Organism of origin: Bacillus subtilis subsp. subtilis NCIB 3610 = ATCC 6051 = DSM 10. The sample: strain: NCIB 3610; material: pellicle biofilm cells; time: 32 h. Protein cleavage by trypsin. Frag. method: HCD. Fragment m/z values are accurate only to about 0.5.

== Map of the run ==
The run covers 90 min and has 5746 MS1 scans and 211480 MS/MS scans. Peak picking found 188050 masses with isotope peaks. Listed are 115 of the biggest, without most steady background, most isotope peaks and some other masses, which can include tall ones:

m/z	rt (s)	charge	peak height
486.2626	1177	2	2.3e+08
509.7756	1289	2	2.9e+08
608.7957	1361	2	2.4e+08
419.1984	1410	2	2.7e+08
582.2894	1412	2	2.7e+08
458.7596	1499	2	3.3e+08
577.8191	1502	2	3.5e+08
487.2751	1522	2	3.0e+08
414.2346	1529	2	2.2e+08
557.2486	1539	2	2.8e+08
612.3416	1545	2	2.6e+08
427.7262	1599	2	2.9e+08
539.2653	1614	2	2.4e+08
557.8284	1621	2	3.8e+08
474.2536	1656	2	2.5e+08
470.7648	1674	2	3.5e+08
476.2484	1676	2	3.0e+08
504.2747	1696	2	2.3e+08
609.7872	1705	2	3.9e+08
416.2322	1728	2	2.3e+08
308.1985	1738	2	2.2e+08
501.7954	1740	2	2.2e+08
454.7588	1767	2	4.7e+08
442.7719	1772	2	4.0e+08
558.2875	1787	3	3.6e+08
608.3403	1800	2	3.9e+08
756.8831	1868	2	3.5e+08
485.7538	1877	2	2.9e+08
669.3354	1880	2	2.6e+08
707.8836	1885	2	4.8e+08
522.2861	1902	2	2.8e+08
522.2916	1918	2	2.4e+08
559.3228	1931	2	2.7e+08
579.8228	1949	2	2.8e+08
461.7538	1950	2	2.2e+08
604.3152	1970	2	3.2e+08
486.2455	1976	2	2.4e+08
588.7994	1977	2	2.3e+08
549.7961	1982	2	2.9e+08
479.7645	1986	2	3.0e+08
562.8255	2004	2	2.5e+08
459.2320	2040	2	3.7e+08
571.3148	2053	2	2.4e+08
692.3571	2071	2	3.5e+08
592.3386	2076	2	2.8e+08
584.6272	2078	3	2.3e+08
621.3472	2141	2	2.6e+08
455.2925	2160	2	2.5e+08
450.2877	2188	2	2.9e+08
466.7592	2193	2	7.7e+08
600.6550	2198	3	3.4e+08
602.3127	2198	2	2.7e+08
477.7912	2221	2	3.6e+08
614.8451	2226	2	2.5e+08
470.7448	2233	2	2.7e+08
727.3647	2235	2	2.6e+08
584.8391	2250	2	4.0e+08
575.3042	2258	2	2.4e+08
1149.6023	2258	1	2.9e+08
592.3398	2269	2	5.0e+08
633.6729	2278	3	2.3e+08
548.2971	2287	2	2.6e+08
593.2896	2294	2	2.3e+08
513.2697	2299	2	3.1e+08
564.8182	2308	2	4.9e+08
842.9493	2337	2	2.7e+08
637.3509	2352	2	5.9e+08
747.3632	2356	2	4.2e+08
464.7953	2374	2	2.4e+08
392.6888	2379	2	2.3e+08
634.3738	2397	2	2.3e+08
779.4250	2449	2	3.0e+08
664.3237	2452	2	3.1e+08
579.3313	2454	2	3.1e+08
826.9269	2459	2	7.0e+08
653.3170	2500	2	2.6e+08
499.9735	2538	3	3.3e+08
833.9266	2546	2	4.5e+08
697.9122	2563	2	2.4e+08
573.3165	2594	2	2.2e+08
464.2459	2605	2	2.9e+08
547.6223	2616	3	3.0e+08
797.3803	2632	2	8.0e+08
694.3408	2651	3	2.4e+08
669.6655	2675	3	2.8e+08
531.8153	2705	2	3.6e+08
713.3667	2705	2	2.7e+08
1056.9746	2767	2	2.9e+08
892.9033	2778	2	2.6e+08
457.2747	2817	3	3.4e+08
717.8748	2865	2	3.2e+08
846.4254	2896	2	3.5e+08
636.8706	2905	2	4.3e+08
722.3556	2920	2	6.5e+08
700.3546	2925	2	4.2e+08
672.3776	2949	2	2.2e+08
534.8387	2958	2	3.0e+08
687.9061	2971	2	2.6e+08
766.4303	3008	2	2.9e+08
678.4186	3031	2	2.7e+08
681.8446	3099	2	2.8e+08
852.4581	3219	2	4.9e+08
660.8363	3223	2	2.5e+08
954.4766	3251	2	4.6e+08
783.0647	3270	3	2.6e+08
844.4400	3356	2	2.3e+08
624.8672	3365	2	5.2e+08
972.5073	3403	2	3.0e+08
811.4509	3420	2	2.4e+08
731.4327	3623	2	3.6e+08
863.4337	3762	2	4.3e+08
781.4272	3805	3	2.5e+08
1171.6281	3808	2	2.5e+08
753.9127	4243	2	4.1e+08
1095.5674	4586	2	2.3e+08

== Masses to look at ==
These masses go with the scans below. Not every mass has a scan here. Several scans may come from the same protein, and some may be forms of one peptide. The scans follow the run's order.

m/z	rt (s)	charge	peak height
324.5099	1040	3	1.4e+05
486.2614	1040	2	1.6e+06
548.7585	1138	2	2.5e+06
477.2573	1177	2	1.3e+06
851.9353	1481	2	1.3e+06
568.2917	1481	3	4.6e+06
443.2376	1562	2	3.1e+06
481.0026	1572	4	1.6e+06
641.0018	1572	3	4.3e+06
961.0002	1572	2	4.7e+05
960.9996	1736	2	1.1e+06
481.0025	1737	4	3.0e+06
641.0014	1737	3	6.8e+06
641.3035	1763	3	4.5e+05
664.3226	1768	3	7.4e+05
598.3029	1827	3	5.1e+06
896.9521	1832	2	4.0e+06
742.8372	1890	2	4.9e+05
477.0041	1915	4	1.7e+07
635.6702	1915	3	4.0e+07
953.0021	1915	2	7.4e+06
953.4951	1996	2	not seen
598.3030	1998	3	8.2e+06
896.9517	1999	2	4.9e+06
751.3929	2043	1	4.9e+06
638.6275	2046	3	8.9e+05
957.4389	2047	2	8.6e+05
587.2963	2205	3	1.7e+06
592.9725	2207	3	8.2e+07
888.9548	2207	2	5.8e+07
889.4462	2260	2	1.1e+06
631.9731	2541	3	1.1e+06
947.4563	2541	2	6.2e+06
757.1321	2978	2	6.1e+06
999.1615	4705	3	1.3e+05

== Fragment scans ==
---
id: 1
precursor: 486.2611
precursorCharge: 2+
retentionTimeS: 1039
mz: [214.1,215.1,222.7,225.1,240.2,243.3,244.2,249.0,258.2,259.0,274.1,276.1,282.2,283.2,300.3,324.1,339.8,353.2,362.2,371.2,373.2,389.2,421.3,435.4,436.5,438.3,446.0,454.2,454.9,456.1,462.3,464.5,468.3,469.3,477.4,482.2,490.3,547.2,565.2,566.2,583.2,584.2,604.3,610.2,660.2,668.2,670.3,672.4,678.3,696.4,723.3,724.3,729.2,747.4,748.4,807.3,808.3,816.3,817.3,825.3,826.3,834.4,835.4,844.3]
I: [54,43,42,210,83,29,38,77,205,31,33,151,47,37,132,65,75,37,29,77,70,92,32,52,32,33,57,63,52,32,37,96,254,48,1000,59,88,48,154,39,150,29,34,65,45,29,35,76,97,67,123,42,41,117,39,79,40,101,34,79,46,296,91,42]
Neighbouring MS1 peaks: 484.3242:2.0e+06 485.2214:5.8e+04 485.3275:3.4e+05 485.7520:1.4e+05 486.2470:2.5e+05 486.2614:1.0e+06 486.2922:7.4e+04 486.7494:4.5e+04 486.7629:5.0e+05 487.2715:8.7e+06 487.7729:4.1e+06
Putative IDs:
- HSGSITLEK, almost certain
From: Oligopeptide-binding protein OppA (oppA, P24141)
Peak annotations:
  225.1 b2
  258.2 y2-18
  276.1 y2
  282.2 b3
  371.2 y3-18
  389.2 y3
  454.2 a5
  477.4 prec-18^2+
  482.2 b5
  490.3 y4
  565.2 b6-18
  566.2 b6-18 isotope
  583.2 b6
  584.2 b6 isotope
  672.4 y6-18
  678.3 b7-18
  696.4 b7
  747.4 y7
  748.4 y7 isotope
  807.3 b8-18
  808.3 b8-18 isotope
  825.3 b8
  826.3 b8 isotope
  834.4 y8
  835.4 y8 isotope

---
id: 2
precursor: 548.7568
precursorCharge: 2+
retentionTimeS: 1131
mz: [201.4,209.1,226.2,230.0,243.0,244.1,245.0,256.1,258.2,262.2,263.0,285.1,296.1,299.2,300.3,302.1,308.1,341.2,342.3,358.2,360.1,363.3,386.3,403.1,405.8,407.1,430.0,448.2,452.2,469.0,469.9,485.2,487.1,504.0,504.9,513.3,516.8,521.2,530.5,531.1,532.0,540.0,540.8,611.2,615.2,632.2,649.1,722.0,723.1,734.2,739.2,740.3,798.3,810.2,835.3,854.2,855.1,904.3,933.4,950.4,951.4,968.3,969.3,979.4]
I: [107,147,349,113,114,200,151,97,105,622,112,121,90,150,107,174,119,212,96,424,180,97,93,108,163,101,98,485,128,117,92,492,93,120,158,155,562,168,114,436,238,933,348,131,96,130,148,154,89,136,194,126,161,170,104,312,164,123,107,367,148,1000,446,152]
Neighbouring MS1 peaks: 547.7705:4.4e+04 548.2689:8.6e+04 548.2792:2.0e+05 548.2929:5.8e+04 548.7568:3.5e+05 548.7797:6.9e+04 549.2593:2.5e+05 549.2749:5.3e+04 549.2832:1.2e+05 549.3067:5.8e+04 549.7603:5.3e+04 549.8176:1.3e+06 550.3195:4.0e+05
Putative IDs:
- KNDQYWDK, almost certain
From: Oligopeptide-binding protein OppA (oppA, P24141)
Peak annotations:
  243.0 b2
  244.1 y2-18
  262.2 y2
  358.2 b3
  448.2 y3
  485.2 y7^2+
  540.0 prec-18^2+
  611.2 y4
  632.2 b5-17
  739.2 y5
  835.3 b6
  854.2 y6
  855.1 y6 isotope
  950.4 b7
  968.3 y7
  969.3 y7 isotope

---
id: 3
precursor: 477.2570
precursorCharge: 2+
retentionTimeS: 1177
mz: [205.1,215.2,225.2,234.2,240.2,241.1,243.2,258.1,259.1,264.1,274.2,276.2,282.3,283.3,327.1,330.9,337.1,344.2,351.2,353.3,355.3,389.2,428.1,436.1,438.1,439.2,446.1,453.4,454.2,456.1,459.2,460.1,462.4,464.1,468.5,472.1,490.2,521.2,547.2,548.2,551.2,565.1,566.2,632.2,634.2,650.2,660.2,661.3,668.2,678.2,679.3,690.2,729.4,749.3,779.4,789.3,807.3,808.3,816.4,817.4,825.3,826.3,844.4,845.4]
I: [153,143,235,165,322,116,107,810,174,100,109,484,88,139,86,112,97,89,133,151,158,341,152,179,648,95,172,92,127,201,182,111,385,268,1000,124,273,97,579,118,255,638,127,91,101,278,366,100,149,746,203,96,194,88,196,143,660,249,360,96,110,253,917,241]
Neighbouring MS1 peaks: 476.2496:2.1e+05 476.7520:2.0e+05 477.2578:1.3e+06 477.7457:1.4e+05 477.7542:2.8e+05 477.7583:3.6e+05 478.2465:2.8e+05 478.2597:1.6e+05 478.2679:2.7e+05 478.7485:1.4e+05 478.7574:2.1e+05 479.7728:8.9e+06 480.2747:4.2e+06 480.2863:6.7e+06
Compared with scan 1, this peptide measures about 18.01 Da lighter. Shared peaks include scan 1's y2, y3 and y4. Moved by the same mass: that scan's b5 to 464.1, b6 to 565.1, b7 to 678.2, b8 to 807.3, y7 to 729.4.
Putative IDs:
- HSGS[-18.0106]ITLEK, more likely than not
- HSGSIT[-18.0106]LEK, less likely
From: Oligopeptide-binding protein OppA (oppA, P24141)
Peak annotations, taking the likeliest candidate:
  258.1 y2-18
  264.1 b3-18
  276.2 y2
  389.2 y3
  446.1 b5-18
  464.1 b5
  468.5 prec-18^2+
  490.2 y4
  547.2 b6-18
  548.2 b6-18 isotope
  565.1 b6
  566.2 b6 isotope
  660.2 b7-18
  661.3 b7-18 isotope
  678.2 b7
  679.3 b7 isotope
  729.4 y7
  789.3 b8-18
  807.3 b8
  808.3 b8 isotope
  816.4 y8
  817.4 y8 isotope

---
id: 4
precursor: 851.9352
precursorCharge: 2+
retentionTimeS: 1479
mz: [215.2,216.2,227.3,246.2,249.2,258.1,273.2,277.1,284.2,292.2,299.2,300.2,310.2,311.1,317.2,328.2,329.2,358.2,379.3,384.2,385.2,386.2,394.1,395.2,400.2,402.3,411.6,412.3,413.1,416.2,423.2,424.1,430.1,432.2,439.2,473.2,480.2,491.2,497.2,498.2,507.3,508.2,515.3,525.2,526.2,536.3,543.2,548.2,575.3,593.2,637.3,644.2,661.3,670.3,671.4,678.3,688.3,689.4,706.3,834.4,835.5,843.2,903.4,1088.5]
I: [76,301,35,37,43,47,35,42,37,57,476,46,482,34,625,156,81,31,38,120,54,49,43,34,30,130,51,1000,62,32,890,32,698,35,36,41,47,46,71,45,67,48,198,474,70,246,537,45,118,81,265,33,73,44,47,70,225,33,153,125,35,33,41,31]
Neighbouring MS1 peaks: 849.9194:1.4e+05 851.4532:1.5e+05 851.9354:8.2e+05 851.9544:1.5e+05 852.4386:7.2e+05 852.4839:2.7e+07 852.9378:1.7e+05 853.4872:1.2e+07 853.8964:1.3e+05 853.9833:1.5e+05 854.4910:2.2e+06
Putative IDs:
- GAEAANTGKGSLDDVAVK, highly likely
From: Oligopeptide-binding protein OppA (oppA, P24141)
Peak annotations:
  246.2 y2
  258.1 b3
  299.2 y3-18
  317.2 y3
  400.2 b5
  416.2 y4
  497.2 b6-17
  688.3 y14^2+
  903.4 y9
  1088.5 y11

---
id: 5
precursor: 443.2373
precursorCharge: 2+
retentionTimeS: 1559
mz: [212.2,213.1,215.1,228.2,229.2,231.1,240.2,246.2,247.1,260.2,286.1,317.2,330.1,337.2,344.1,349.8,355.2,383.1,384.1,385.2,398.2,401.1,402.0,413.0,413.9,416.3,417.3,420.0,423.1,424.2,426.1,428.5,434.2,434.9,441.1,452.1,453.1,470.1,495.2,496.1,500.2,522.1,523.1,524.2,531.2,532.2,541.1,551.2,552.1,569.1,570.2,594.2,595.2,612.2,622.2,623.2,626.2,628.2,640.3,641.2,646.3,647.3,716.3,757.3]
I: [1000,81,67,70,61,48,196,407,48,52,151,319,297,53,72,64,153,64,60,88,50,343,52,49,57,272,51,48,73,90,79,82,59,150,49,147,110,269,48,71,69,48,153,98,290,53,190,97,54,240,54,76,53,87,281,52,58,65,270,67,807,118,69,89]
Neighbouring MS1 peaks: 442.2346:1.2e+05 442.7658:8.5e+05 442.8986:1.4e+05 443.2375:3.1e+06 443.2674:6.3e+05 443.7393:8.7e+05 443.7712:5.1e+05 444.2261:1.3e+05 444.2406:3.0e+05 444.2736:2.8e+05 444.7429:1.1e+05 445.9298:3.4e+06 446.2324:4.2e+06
Against scan 4, the neutral mass is about 817.40 Da lighter. Shared peaks include scan 4's y2, y3 and y4.
Putative IDs:
- GS[-18.0106]LDDVAVK, more likely than not
- GSLD[-18.0106]DVAVK, less likely
From: Oligopeptide-binding protein OppA (oppA, P24141)
Peak annotations, taking the likeliest candidate:
  212.2 a3
  228.2 y2-18
  240.2 b3
  246.2 y2
  317.2 y3
  337.2 b4-18
  355.2 b4
  416.3 y4
  417.3 y4 isotope
  452.1 b5-18
  470.1 b5
  531.2 y5
  532.2 y5 isotope
  551.2 b6-18
  569.1 b6
  570.2 b6 isotope
  622.2 b7-18
  623.2 b7-18 isotope
  628.2 y6-18
  640.3 b7
  641.2 b7 isotope
  646.3 y6
  647.3 y6 isotope

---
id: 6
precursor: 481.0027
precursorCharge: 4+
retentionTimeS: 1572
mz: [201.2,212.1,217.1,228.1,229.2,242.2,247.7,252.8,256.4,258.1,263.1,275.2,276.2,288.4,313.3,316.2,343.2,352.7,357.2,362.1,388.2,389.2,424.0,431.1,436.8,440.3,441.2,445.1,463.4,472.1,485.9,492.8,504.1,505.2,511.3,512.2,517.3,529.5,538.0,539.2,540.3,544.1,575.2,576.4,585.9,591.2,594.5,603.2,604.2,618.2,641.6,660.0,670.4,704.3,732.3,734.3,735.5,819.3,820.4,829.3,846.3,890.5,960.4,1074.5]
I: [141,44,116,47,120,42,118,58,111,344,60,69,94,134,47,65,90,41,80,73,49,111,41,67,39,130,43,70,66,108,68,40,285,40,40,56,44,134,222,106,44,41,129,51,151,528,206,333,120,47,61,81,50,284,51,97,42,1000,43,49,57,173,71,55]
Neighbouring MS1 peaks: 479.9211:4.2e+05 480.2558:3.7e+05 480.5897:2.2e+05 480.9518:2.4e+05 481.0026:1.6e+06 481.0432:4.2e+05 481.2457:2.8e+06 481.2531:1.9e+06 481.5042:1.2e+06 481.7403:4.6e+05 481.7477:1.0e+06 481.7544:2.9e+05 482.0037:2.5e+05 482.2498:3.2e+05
Putative IDs:
- KIDM[+15.9949]VMINNNNTELKK, almost certain
From: Oligopeptide-binding protein OppA (oppA, P24141)
Peak annotations:
  242.2 b2
  258.1 y2-17
  275.2 y2
  357.2 b3
  388.2 y3
  440.3 y11^3+
  504.1 b4
  505.2 b4 isotope
  517.3 y4
  538.0 y9^2+
  575.2 a5
  594.5 y10^2+
  603.2 b5
  604.2 b5 isotope
  618.2 y5
  660.0 y11^2+
  732.3 y6
  734.3 b6
  819.3 a7
  846.3 y7
  960.4 y8
  1074.5 y9

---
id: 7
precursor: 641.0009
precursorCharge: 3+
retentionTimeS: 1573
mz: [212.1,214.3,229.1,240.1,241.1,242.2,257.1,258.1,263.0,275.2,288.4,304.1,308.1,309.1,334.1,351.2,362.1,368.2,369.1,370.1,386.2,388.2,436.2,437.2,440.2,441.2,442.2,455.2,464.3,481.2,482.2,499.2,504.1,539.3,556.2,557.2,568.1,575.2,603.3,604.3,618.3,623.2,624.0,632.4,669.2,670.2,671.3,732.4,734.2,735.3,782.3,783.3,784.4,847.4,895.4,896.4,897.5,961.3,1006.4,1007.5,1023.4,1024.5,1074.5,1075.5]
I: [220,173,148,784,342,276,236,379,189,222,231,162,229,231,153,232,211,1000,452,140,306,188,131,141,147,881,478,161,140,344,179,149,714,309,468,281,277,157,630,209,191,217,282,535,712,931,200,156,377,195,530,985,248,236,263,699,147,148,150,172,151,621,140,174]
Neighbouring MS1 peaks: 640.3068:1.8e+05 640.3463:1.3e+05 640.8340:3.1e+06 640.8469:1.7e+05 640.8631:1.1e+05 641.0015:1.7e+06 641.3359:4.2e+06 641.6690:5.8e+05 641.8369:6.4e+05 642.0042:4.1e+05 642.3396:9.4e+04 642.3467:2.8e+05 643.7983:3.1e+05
The same neutral mass as scan 6, in a different charge state and at about the same time. The peaks in common include scan 6's b4, b5, b6, y2, y3, y5, y6 and y9.
Putative IDs:
- KIDM[+15.9949]VMINNNNTELKK, highly likely
- KIDMVM[+15.9949]INNNNTELKK, less likely
From: Oligopeptide-binding protein OppA (oppA, P24141)
Peak annotations, taking the likeliest candidate:
  214.3 a2
  257.1 y2-18
  275.2 y2
  388.2 y3
  481.2 b8^2+ or y8^2+
  499.2 y4-18
  504.1 b4
  575.2 a5
  603.3 b5
  604.3 b5 isotope
  618.3 y5
  732.4 y6
  734.2 b6
  735.3 b6 isotope
  783.3 y13^2+
  847.4 b7
  961.3 b8
  1074.5 y9
  1075.5 b9

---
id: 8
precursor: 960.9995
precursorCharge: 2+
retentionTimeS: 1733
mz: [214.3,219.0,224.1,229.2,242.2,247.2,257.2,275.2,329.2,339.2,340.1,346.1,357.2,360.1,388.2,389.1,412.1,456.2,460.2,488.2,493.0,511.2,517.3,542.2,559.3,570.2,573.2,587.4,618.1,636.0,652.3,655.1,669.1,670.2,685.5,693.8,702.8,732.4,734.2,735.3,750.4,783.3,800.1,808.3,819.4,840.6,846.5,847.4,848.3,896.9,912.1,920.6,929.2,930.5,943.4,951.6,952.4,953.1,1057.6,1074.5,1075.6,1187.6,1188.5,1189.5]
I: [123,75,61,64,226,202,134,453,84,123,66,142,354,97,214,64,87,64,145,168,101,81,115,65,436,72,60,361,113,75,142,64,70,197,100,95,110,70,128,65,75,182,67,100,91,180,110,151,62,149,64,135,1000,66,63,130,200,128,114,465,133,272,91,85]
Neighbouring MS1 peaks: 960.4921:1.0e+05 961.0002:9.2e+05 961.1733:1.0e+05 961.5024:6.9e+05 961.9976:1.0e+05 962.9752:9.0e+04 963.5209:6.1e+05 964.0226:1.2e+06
Same neutral mass as scan 6, in a different charge state, but 3 min later. A modification may sit on another residue here, which would move the fragments between the two sites. The peaks in common include scan 6's b3, b6, y2, y3, y4, y6, y7 and y9.
Putative IDs:
- KIDMVM[+15.9949]INNNNTELKK, almost certain
From: Oligopeptide-binding protein OppA (oppA, P24141)
Peak annotations:
  214.3 a2
  224.1 b2-18
  242.2 b2
  257.2 y2-18
  275.2 y2
  329.2 a3
  339.2 b3-18
  357.2 b3
  388.2 y3
  389.1 y3 isotope
  460.2 a4
  488.2 b4
  517.3 y4
  559.3 a5
  570.2 b5-17
  587.4 b5
  652.3 b11^2+
  702.8 b12^2+
  732.4 y6
  734.2 b6
  735.3 b6 isotope
  819.4 a7
  840.6 y14^2+
  846.5 y7
  847.4 b7
  848.3 b7 isotope
  896.9 y15^2+
  1074.5 y9
  1075.6 b9
  1187.6 y10
  1188.5 y10 isotope

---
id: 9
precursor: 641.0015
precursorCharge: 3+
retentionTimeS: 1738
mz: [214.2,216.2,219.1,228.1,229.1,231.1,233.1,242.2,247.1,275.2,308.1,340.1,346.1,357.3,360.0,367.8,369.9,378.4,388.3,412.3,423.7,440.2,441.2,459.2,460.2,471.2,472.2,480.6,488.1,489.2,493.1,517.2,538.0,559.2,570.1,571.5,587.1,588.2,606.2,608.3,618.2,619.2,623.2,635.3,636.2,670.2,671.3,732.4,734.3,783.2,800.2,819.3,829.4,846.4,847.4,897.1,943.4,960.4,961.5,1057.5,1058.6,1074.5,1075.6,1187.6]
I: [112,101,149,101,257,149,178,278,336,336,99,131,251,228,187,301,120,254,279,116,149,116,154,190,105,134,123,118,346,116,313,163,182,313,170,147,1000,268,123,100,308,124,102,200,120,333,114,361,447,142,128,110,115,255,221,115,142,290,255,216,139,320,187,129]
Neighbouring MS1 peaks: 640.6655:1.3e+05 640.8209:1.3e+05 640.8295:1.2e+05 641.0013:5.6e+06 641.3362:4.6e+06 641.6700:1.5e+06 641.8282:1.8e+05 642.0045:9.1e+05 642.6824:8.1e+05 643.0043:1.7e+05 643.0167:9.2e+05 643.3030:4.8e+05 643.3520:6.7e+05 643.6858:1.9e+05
The same neutral mass as scan 6, at another charge, but 3 min later. A modification may sit on another residue here, which would move the fragments between the two sites. Recurring here: that scan's y2, y3, y4, y5, y6, y7, y8 and y9.
Putative IDs:
- KIDMVM[+15.9949]INNNNTELKK, more likely than not
- KIDM[+15.9949]VMINNNNTELKK, less likely
From: Oligopeptide-binding protein OppA (oppA, P24141)
Peak annotations, taking the likeliest candidate:
  214.2 a2
  242.2 b2
  275.2 y2
  340.1 b3-17
  357.3 b3
  367.8 b6^2+
  388.3 y3
  471.2 b4-17
  480.6 y8^2+
  488.1 b4
  489.2 b4 isotope
  517.2 y4
  587.1 b5
  588.2 b5 isotope
  618.2 y5
  619.2 y5 isotope
  635.3 prec-18^3+
  732.4 y6
  734.3 b6
  783.2 y13^2+
  829.4 b7-18 or y7-17
  846.4 y7
  897.1 y15^2+
  943.4 b8-18 or y8-17
  960.4 y8
  1074.5 y9
  1187.6 y10

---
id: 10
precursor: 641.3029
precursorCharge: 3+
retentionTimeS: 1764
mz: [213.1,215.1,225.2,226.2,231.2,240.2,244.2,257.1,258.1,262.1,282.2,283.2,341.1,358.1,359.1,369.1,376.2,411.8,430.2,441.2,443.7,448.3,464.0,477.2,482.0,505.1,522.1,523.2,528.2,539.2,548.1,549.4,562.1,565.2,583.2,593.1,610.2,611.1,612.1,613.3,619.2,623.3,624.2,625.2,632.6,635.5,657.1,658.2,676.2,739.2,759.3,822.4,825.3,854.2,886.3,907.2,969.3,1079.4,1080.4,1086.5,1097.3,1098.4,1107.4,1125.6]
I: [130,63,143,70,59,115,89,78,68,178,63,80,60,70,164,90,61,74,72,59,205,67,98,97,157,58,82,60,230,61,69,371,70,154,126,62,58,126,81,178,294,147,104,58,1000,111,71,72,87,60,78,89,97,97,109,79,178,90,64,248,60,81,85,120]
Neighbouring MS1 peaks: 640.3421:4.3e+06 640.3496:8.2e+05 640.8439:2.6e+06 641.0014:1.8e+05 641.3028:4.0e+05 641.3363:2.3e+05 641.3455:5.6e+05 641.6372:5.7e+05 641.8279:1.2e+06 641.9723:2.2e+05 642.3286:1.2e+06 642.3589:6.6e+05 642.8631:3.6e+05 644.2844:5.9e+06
Compared with scan 2, the neutral mass is about 825.39 Da heavier. The peaks in common include scan 2's y2, y3, y4, y5 and y6.
Putative IDs:
- HSGSITLEKN[+0.9840]DQYWDK, highly likely
From: Oligopeptide-binding protein OppA (oppA, P24141)
Peak annotations:
  262.1 y2
  282.2 b3
  341.1 a4
  369.1 b4
  430.2 y3-18
  448.3 y3
  464.0 b5-18
  477.2 b9^2+
  482.0 b5
  549.4 y8^2+
  565.2 b6-18
  583.2 b6
  593.1 y4-18
  611.1 y4
  635.5 prec-18^3+
  739.2 y5
  825.3 b8
  854.2 y6
  969.3 y7
  1097.3 y8

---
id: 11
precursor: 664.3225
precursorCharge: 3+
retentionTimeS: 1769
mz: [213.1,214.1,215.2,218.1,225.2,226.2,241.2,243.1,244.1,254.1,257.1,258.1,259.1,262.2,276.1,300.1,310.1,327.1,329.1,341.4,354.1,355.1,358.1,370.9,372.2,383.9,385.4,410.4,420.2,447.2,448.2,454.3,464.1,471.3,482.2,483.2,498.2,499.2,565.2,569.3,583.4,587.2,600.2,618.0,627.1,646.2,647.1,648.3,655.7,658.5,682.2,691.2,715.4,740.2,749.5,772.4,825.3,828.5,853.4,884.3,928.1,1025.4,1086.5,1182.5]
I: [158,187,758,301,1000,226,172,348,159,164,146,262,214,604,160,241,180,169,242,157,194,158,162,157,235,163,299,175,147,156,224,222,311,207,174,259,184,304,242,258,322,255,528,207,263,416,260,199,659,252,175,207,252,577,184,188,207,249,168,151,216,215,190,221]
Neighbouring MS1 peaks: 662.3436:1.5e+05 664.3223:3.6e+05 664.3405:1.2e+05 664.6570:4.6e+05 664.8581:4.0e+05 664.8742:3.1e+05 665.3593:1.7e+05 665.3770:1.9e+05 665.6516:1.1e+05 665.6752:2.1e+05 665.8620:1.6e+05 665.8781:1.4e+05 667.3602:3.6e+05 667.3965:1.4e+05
Against scan 10, the neutral mass is about 69.06 Da heavier. The peaks in common include scan 10's b5, b6, b8, y2 and y3.
Putative IDs:
- HSGSITLEK[+70.0419]NDQYWDK, highly likely
From: Oligopeptide-binding protein OppA (oppA, P24141)
Peak annotations:
  225.2 b2
  254.1 a3
  262.2 y2
  448.2 y3
  482.2 b5
  569.3 b10^2+
  583.4 b6
  618.0 b11-18^2+
  627.1 b11^2+
  658.5 prec-18^3+
  691.2 b12^2+
  772.4 b13^2+
  825.3 b8
  884.3 y14^2+

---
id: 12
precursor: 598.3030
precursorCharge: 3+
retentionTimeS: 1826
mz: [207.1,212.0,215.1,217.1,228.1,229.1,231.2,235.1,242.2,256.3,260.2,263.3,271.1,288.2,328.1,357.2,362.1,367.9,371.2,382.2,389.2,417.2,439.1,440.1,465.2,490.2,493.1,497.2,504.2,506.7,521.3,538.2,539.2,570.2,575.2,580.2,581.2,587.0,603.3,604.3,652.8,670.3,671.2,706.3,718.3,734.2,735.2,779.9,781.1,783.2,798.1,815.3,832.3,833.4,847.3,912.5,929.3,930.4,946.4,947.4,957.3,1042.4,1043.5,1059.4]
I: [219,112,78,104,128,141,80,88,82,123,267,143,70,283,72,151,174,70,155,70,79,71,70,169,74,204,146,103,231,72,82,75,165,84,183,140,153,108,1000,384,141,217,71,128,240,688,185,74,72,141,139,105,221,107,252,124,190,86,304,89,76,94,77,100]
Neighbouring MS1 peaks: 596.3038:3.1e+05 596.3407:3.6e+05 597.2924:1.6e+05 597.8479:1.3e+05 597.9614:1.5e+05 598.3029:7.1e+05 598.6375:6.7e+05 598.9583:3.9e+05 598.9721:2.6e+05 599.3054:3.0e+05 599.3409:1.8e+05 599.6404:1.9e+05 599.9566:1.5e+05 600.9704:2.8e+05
Compared with scan 7, this peptide measures about 128.09 Da lighter. Recurring here: scan 7's b4, b5, b6 and b7. Moved by the same mass: scan 7's y3 to 260.2 (y2 here), y5 to 490.2 (y4 here), y9 to 946.4 (y8 here).
Putative IDs:
- KIDM[+15.9949]VMINNNNTELK, highly likely
- KIDMVM[+15.9949]INNNNTELK, less likely
From: Oligopeptide-binding protein OppA (oppA, P24141)
Peak annotations, taking the likeliest candidate:
  242.2 b2
  260.2 y2
  357.2 b3
  367.9 b6^2+
  371.2 y3-18
  389.2 y3
  490.2 y4
  504.2 b4
  538.2 b9^2+
  603.3 b5
  652.8 b11^2+
  718.3 y6
  734.2 b6
  735.2 b6 isotope
  832.3 y7
  833.4 y7 isotope
  847.3 b7
  946.4 y8
  947.4 y8 isotope
  1059.4 y9

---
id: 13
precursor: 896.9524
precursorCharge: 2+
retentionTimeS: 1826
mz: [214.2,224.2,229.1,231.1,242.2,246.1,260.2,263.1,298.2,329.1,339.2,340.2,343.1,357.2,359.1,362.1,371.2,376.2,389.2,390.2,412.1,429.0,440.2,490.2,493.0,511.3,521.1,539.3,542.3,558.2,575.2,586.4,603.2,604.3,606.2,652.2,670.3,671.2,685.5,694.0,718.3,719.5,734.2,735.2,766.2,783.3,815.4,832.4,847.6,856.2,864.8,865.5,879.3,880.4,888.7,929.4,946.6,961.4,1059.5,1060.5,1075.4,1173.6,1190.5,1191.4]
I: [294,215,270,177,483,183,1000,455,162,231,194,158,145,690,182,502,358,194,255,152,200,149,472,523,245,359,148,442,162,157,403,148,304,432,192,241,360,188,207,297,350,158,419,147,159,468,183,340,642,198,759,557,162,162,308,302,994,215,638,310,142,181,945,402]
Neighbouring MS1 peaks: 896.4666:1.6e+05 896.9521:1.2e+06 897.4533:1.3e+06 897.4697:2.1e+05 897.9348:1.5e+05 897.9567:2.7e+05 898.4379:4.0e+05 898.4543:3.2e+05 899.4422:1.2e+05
The same neutral mass as scan 12, at another charge and at about the same time. Recurring here: that scan's b7, y2, y3, y4, y6, y7, y8 and y9.
Putative IDs:
- KIDM[+15.9949]VMINNNNTELK, almost certain
From: Oligopeptide-binding protein OppA (oppA, P24141)
Peak annotations:
  214.2 a2
  224.2 b2-18
  242.2 b2
  260.2 y2
  329.1 a3
  339.2 b3-18
  357.2 b3
  389.2 y3
  490.2 y4
  586.4 b5-17 or y5-18
  603.2 b5
  604.3 y5
  718.3 y6
  734.2 b6
  735.2 b6 isotope
  832.4 y7
  847.6 b7
  946.6 y8
  961.4 b8
  1059.5 y9
  1060.5 y9 isotope
  1075.4 b9
  1173.6 y10-17
  1190.5 y10
  1191.4 y10 isotope

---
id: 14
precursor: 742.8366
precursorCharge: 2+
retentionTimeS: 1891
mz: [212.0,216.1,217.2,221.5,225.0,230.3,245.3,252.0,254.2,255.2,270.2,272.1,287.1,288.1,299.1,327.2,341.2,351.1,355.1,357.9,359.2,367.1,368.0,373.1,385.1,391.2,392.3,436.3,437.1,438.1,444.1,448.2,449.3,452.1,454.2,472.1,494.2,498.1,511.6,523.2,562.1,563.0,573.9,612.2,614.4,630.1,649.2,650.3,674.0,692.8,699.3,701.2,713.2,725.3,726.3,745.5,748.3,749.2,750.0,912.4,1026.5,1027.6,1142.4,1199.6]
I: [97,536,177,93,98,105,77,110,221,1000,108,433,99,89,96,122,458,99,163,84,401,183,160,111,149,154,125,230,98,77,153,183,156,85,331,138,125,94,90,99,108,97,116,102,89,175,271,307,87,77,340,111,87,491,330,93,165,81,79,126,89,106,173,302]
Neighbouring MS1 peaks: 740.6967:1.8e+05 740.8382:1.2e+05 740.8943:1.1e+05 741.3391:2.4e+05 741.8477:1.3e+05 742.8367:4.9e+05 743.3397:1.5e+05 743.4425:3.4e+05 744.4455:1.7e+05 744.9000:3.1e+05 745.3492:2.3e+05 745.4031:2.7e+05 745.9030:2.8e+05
Putative IDs:
- TNAGDDYVSNGPFK, highly likely
From: Oligopeptide-binding protein OppA (oppA, P24141)
Peak annotations:
  216.1 b2
  270.2 b3-17
  287.1 b3
  327.2 b4-17
  373.1 y3-18
  391.2 y3
  448.2 y4
  562.1 y5
  649.2 y6
  692.8 y13^2+
  748.3 y7
  749.2 y7 isotope
  1026.5 y9

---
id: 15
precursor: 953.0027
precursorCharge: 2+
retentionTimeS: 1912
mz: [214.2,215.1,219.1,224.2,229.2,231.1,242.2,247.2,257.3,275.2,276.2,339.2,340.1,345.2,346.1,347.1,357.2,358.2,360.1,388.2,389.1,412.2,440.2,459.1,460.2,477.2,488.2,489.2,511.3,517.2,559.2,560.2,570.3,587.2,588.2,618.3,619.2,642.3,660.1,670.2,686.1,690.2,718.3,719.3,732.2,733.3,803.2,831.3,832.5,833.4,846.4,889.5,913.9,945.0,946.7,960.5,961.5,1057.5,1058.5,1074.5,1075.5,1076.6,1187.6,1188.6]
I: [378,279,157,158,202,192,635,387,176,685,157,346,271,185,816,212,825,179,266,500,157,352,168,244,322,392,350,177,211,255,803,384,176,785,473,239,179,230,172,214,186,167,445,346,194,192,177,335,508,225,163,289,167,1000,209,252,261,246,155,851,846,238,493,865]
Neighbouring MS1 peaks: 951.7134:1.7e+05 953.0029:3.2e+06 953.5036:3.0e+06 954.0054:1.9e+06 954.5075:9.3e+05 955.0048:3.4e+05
Compared with scan 7, the neutral mass is about 15.99 Da lighter. Recurring here: scan 7's y2, y3, y5, y6 and y9. Moved by the same mass: that scan's b4 to 488.2, b6 to 718.3, b7 to 831.3.
Putative IDs:
- KIDMVMINNNNTELKK, almost certain
From: Oligopeptide-binding protein OppA (oppA, P24141)
Peak annotations:
  214.2 a2
  224.2 b2-18
  242.2 b2
  275.2 y2
  339.2 b3-18
  357.2 b3
  358.2 b3 isotope
  388.2 y3
  389.1 y3 isotope
  460.2 a4
  488.2 b4
  517.2 y4
  570.3 b5-17
  587.2 b5 or b10^2+
  618.3 y5
  718.3 b6
  732.2 y6
  831.3 b7
  832.5 y14^2+
  846.4 y7
  945.0 prec-17^2+
  960.5 y8
  1057.5 y9-17
  1058.5 y9-17 isotope
  1074.5 y9
  1187.6 y10

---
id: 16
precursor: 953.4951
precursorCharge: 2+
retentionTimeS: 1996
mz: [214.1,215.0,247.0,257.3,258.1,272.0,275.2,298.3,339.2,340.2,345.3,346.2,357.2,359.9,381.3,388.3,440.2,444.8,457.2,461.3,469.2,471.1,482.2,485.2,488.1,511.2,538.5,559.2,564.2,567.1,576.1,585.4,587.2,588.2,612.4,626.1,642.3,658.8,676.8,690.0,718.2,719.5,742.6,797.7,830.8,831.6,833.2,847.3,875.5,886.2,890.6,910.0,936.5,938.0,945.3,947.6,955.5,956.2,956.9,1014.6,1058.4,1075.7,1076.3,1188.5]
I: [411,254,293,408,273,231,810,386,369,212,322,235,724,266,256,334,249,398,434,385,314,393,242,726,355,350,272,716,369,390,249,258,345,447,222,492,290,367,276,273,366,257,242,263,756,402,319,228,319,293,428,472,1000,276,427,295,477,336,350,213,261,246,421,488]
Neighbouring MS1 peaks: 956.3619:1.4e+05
Putative IDs:
- KIDMVMINNN[+0.9840]NTELKK, about even
- KIDMVMINNNN[+0.9840]TELKK, less likely
- KIDMVMINN[+0.9840]NNTELKK, less likely
From: Oligopeptide-binding protein OppA (oppA, P24141)
Peak annotations, taking the likeliest candidate:
  214.1 a2
  275.2 y2
  339.2 b3-18
  357.2 b3
  388.3 y3
  471.1 b4-17
  488.1 b4
  538.5 y9^2+
  587.2 b5
  718.2 b6
  847.3 y7
  1058.4 y9-17
  1075.7 y9
  1188.5 y10

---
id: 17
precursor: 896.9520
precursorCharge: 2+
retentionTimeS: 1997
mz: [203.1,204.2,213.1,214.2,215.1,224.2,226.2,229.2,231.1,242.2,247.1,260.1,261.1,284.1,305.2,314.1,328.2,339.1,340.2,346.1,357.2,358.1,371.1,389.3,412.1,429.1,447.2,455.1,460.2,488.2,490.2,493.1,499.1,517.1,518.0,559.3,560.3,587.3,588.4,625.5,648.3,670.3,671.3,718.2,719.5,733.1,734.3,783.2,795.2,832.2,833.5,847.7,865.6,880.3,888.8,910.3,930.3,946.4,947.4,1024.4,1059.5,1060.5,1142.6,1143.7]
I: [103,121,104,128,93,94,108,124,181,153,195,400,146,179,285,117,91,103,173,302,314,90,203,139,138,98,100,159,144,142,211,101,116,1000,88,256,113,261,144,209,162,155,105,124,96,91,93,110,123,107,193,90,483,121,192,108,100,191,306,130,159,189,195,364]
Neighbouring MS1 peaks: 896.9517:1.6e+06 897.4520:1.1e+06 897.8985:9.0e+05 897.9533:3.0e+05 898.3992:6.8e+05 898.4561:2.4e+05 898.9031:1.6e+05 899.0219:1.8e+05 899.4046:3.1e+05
Same precursor as scan 13, but 3 min later. A modification may sit on another residue here, which would move the fragments between the two sites. Recurring here: that scan's b6, y2, y3, y4, y6, y7, y8 and y9.
Putative IDs:
- KIDMVM[+15.9949]INNNNTELK, almost certain
From: Oligopeptide-binding protein OppA (oppA, P24141)
Peak annotations:
  214.2 a2
  224.2 b2-18
  260.1 y2
  339.1 b3-18
  340.2 b3-17
  357.2 b3
  358.1 b3 isotope
  389.3 y3
  460.2 a4
  488.2 b4
  490.2 y4
  559.3 a5
  587.3 b5
  718.2 y6
  734.3 b6
  832.2 y7
  946.4 y8
  1059.5 y9

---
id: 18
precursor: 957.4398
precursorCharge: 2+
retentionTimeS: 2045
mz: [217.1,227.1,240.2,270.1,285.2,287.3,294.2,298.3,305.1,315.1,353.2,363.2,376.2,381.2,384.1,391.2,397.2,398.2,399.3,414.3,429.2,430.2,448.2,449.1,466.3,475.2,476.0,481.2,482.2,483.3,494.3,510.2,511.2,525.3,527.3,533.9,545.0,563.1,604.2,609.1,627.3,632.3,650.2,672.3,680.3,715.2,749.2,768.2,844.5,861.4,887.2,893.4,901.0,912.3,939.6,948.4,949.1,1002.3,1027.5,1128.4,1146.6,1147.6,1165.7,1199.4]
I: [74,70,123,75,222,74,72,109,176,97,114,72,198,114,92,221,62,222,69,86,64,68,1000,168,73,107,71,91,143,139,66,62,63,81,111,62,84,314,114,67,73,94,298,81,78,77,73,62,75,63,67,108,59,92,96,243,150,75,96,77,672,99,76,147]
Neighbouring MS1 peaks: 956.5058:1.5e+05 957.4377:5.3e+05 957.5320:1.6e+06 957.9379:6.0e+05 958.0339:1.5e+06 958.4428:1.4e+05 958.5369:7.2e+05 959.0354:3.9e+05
Putative IDs:
- KWNTNAGDDYVSN[+0.9840]GPFK, almost certain
From: Oligopeptide-binding protein OppA (oppA, P24141)
Peak annotations:
  294.2 y2
  315.1 b2
  391.2 y3
  429.2 b3
  430.2 y4-18
  448.2 y4
  449.1 y4 isotope
  563.1 y5
  627.3 b5-17
  632.3 y6-18
  650.2 y6
  715.2 b6
  749.2 y7
  887.2 b8
  893.4 y16^2+
  912.3 y8
  948.4 prec-18^2+
  1002.3 b9
  1027.5 y9
  1199.4 y11

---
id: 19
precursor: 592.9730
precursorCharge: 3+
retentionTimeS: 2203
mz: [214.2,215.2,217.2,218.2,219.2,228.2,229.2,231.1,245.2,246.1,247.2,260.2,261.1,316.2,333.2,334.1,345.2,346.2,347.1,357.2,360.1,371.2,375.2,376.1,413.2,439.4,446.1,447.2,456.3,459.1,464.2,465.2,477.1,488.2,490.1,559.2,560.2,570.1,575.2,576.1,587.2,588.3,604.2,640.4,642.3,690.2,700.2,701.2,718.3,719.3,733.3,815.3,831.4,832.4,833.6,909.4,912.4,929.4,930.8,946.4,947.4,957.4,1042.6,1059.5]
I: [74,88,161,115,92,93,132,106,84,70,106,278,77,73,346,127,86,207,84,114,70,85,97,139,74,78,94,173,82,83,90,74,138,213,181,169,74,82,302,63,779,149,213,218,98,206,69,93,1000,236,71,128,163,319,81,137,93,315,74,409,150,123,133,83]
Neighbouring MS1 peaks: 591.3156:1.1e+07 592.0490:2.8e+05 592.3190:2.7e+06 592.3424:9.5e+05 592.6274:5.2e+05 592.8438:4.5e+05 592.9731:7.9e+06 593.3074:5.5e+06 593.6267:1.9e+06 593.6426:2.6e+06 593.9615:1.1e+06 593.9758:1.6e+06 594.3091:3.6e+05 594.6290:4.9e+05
Compared with scan 12, the neutral mass is about 15.99 Da lighter. The peaks in common include that scan's b3, y2, y4, y7 and y8. Shifted by that mass: scan 12's b4 to 488.2, b7 to 831.4.
Putative IDs:
- KIDMVMINNNNTELK, almost certain
From: Oligopeptide-binding protein OppA (oppA, P24141)
Peak annotations:
  214.2 a2
  260.2 y2
  357.2 b3
  371.2 y3-18
  464.2 b8-18^2+
  488.2 b4
  490.1 y4
  559.2 a5
  604.2 y5
  701.2 b6-17 or y6-17
  718.3 y6 or b6
  831.4 b7
  832.4 y7
  833.6 y7 isotope
  946.4 y8
  947.4 y8 isotope
  1059.5 y9 or b9

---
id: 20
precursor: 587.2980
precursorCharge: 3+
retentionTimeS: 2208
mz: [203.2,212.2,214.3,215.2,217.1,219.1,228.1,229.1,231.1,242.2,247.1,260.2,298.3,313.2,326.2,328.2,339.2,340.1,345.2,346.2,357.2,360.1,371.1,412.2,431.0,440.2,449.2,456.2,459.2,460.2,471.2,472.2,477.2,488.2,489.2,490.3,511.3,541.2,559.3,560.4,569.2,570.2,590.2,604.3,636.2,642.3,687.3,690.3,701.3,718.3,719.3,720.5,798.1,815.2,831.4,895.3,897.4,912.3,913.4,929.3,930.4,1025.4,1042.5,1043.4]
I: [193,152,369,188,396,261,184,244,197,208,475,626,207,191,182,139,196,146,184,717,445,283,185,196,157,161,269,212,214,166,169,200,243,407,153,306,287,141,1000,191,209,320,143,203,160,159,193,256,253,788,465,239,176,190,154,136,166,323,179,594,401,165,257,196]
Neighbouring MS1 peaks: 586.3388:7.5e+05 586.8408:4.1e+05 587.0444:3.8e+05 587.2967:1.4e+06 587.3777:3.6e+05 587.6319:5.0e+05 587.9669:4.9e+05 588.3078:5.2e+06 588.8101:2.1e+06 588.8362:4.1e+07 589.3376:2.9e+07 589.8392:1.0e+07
Putative IDs:
- KIDMVMINNN[-17.0265]NTELK, about even
- KIDMVMINN[-17.0265]NNTELK, less likely
- KIDMVMINNNN[-17.0265]TELK, less likely
From: Oligopeptide-binding protein OppA (oppA, P24141), if the peptide is right
Peak annotations, taking the likeliest candidate:
  214.3 a2
  242.2 b2
  260.2 y2
  339.2 b3-18
  357.2 b3
  471.2 b4-17
  472.2 y4-18
  488.2 b4
  489.2 b4 isotope
  490.3 y4
  559.3 a5
  604.3 y5
  701.3 y6
  718.3 b6
  719.3 b6 isotope
  831.4 b7
  929.3 y8
  930.4 y8 isotope
  1025.4 y9-17
  1042.5 y9
  1043.4 y9 isotope

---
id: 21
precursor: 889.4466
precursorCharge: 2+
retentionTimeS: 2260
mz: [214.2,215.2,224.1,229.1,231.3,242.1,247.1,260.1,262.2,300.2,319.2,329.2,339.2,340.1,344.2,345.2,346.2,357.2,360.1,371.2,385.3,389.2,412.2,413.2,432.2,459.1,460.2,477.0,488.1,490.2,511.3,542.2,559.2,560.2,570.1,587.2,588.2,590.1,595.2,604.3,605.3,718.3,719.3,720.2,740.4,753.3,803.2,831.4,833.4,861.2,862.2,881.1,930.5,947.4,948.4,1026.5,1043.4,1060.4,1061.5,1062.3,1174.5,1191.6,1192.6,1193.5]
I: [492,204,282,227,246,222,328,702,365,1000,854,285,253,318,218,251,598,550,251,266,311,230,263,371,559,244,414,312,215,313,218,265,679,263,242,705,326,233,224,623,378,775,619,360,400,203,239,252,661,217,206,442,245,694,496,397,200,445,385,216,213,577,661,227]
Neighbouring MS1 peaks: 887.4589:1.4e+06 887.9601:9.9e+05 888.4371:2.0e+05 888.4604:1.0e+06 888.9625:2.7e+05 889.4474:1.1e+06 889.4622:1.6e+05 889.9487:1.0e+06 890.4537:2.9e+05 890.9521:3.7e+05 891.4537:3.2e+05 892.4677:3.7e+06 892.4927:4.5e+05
Relative to scan 19, this peptide measures about 0.98 Da heavier. The peaks in common include scan 19's b3, b4, b7, y2, y4 and y5.
Putative IDs:
- KIDMVMINNN[+0.9840]NTELK, more likely than not
- KIDMVMINNNN[+0.9840]TELK, less likely
From: Oligopeptide-binding protein OppA (oppA, P24141)
Peak annotations, taking the likeliest candidate:
  214.2 a2
  224.1 b2-18
  242.1 b2
  260.1 y2
  329.2 a3
  339.2 b3-18
  340.1 b3-17
  357.2 b3
  371.2 y3-18
  389.2 y3
  460.2 a4
  488.1 b4
  490.2 y4
  570.1 b5-17
  587.2 b5
  588.2 b5 isotope
  604.3 y5
  718.3 b6
  831.4 b7
  833.4 y7
  947.4 y8
  948.4 y8 isotope
  1043.4 y9-17
  1060.4 y9
  1174.5 b10
  1191.6 y10

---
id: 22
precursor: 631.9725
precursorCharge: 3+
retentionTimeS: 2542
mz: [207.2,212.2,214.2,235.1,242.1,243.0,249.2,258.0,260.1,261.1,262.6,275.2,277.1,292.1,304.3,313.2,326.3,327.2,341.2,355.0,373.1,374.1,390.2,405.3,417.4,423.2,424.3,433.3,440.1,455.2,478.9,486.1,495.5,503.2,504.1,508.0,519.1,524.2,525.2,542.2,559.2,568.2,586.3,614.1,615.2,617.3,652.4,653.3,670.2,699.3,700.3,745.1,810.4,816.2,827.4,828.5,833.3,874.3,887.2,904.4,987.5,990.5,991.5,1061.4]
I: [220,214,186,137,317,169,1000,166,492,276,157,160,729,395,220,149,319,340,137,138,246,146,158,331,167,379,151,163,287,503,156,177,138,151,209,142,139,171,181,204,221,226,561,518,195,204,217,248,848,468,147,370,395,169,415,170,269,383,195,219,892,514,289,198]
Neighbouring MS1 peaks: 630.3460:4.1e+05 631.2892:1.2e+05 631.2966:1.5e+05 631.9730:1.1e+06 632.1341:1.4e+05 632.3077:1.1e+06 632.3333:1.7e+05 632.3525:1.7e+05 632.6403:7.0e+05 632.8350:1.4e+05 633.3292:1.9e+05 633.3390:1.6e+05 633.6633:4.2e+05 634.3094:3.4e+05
Putative IDs:
- PNNESQYAYQLYYIK, almost certain
From: Oligopeptide-binding protein OppA (oppA, P24141)
Peak annotations:
  212.2 y3^2+
  242.1 y2-18
  260.1 y2
  417.4 b7^2+
  423.2 y3
  424.3 y3 isotope
  455.2 b4
  524.2 b5-18
  525.2 b9-18^2+ or b5-17
  542.2 b5
  586.3 y4
  670.2 b6
  699.3 y5
  700.3 y5 isotope
  810.4 y6-17
  827.4 y6
  828.5 y6 isotope
  833.3 b7
  874.3 b14^2+
  904.4 b8
  990.5 y7
  991.5 y7 isotope
  1061.4 y8

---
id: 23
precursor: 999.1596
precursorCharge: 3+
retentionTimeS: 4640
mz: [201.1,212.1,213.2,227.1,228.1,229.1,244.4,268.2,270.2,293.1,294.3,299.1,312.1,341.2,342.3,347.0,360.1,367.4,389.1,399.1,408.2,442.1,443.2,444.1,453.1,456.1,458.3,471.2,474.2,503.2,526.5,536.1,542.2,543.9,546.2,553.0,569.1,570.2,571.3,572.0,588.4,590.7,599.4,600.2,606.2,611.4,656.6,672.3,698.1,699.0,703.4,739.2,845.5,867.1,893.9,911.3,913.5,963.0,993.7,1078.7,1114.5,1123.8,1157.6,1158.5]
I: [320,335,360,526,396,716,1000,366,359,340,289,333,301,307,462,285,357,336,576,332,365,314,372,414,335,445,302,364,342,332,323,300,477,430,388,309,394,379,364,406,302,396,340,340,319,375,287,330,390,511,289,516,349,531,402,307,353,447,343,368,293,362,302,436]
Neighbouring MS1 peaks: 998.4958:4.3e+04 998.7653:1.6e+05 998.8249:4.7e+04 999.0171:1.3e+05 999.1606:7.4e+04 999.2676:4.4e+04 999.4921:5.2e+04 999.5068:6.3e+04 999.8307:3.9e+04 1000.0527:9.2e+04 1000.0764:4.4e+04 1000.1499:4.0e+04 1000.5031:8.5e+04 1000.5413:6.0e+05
Putative IDs:
- VELNNPTPYFTELTAFYTYMPINEK, highly likely
From: Oligopeptide-binding protein OppA (oppA, P24141)
Peak annotations:
  201.1 a2
  229.1 b2
  456.1 b4
  503.2 y4
  600.2 y5
  703.4 b12^2+
  1114.5 y18^2+
  1158.5 y9

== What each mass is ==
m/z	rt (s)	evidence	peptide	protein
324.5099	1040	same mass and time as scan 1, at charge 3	HSGSITLEK	oppA
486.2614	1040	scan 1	HSGSITLEK	oppA
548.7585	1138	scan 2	KNDQYWDK	oppA
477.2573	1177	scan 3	HSGS[-18.0106]ITLEK (site uncertain)	oppA
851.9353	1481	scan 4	GAEAANTGKGSLDDVAVK	oppA
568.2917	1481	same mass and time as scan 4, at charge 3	GAEAANTGKGSLDDVAVK	oppA
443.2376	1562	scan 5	GS[-18.0106]LDDVAVK (site uncertain)	oppA
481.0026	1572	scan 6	KIDM[+15.9949]VMINNNNTELKK	oppA
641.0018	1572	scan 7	KIDM[+15.9949]VMINNNNTELKK (site uncertain)	oppA
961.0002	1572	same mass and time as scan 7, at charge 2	KIDM[+15.9949]VMINNNNTELKK (site uncertain)	oppA
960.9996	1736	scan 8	KIDMVM[+15.9949]INNNNTELKK	oppA
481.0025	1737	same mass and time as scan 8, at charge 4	KIDMVM[+15.9949]INNNNTELKK	oppA
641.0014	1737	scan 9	KIDMVM[+15.9949]INNNNTELKK (site uncertain)	oppA
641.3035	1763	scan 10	HSGSITLEKN[+0.9840]DQYWDK	oppA
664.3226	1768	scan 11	HSGSITLEK[+70.0419]NDQYWDK	oppA
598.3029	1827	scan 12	KIDM[+15.9949]VMINNNNTELK (site uncertain)	oppA
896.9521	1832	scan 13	KIDM[+15.9949]VMINNNNTELK	oppA
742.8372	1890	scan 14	TNAGDDYVSNGPFK	oppA
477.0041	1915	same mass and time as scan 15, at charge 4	KIDMVMINNNNTELKK	oppA
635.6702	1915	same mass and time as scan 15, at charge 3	KIDMVMINNNNTELKK	oppA
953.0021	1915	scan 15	KIDMVMINNNNTELKK	oppA
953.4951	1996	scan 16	KIDMVMINNN[+0.9840]NTELKK (site uncertain)	oppA
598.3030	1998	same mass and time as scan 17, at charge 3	KIDMVM[+15.9949]INNNNTELK	oppA
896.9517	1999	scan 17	KIDMVM[+15.9949]INNNNTELK	oppA
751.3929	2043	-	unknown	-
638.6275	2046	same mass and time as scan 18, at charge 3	KWNTNAGDDYVSN[+0.9840]GPFK	oppA
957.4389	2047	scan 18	KWNTNAGDDYVSN[+0.9840]GPFK	oppA
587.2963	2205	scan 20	KIDMVMINNN[-17.0265]NTELK (only a guess)	oppA, if the peptide is right
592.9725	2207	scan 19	KIDMVMINNNNTELK	oppA
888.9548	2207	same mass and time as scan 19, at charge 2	KIDMVMINNNNTELK	oppA
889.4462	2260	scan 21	KIDMVMINNN[+0.9840]NTELK (site uncertain)	oppA
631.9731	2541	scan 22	PNNESQYAYQLYYIK	oppA
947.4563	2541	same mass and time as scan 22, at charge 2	PNNESQYAYQLYYIK	oppA
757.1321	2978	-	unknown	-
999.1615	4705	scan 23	VELNNPTPYFTELTAFYTYMPINEK	oppA

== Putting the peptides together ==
- Scans 1, 2, 3, 4, 5, 6, 7, 8, 9, 10, 11, 12, 13, 14, 15, 16, 17, 18, 19, 21, 22 and 23: 11 peptides of Oligopeptide-binding protein OppA (oppA, P24141). These scans cover residues 131-163, 172-196, 203-219, 225-240 and 247-262 of its 545 residues. Scan 20 may belong here too.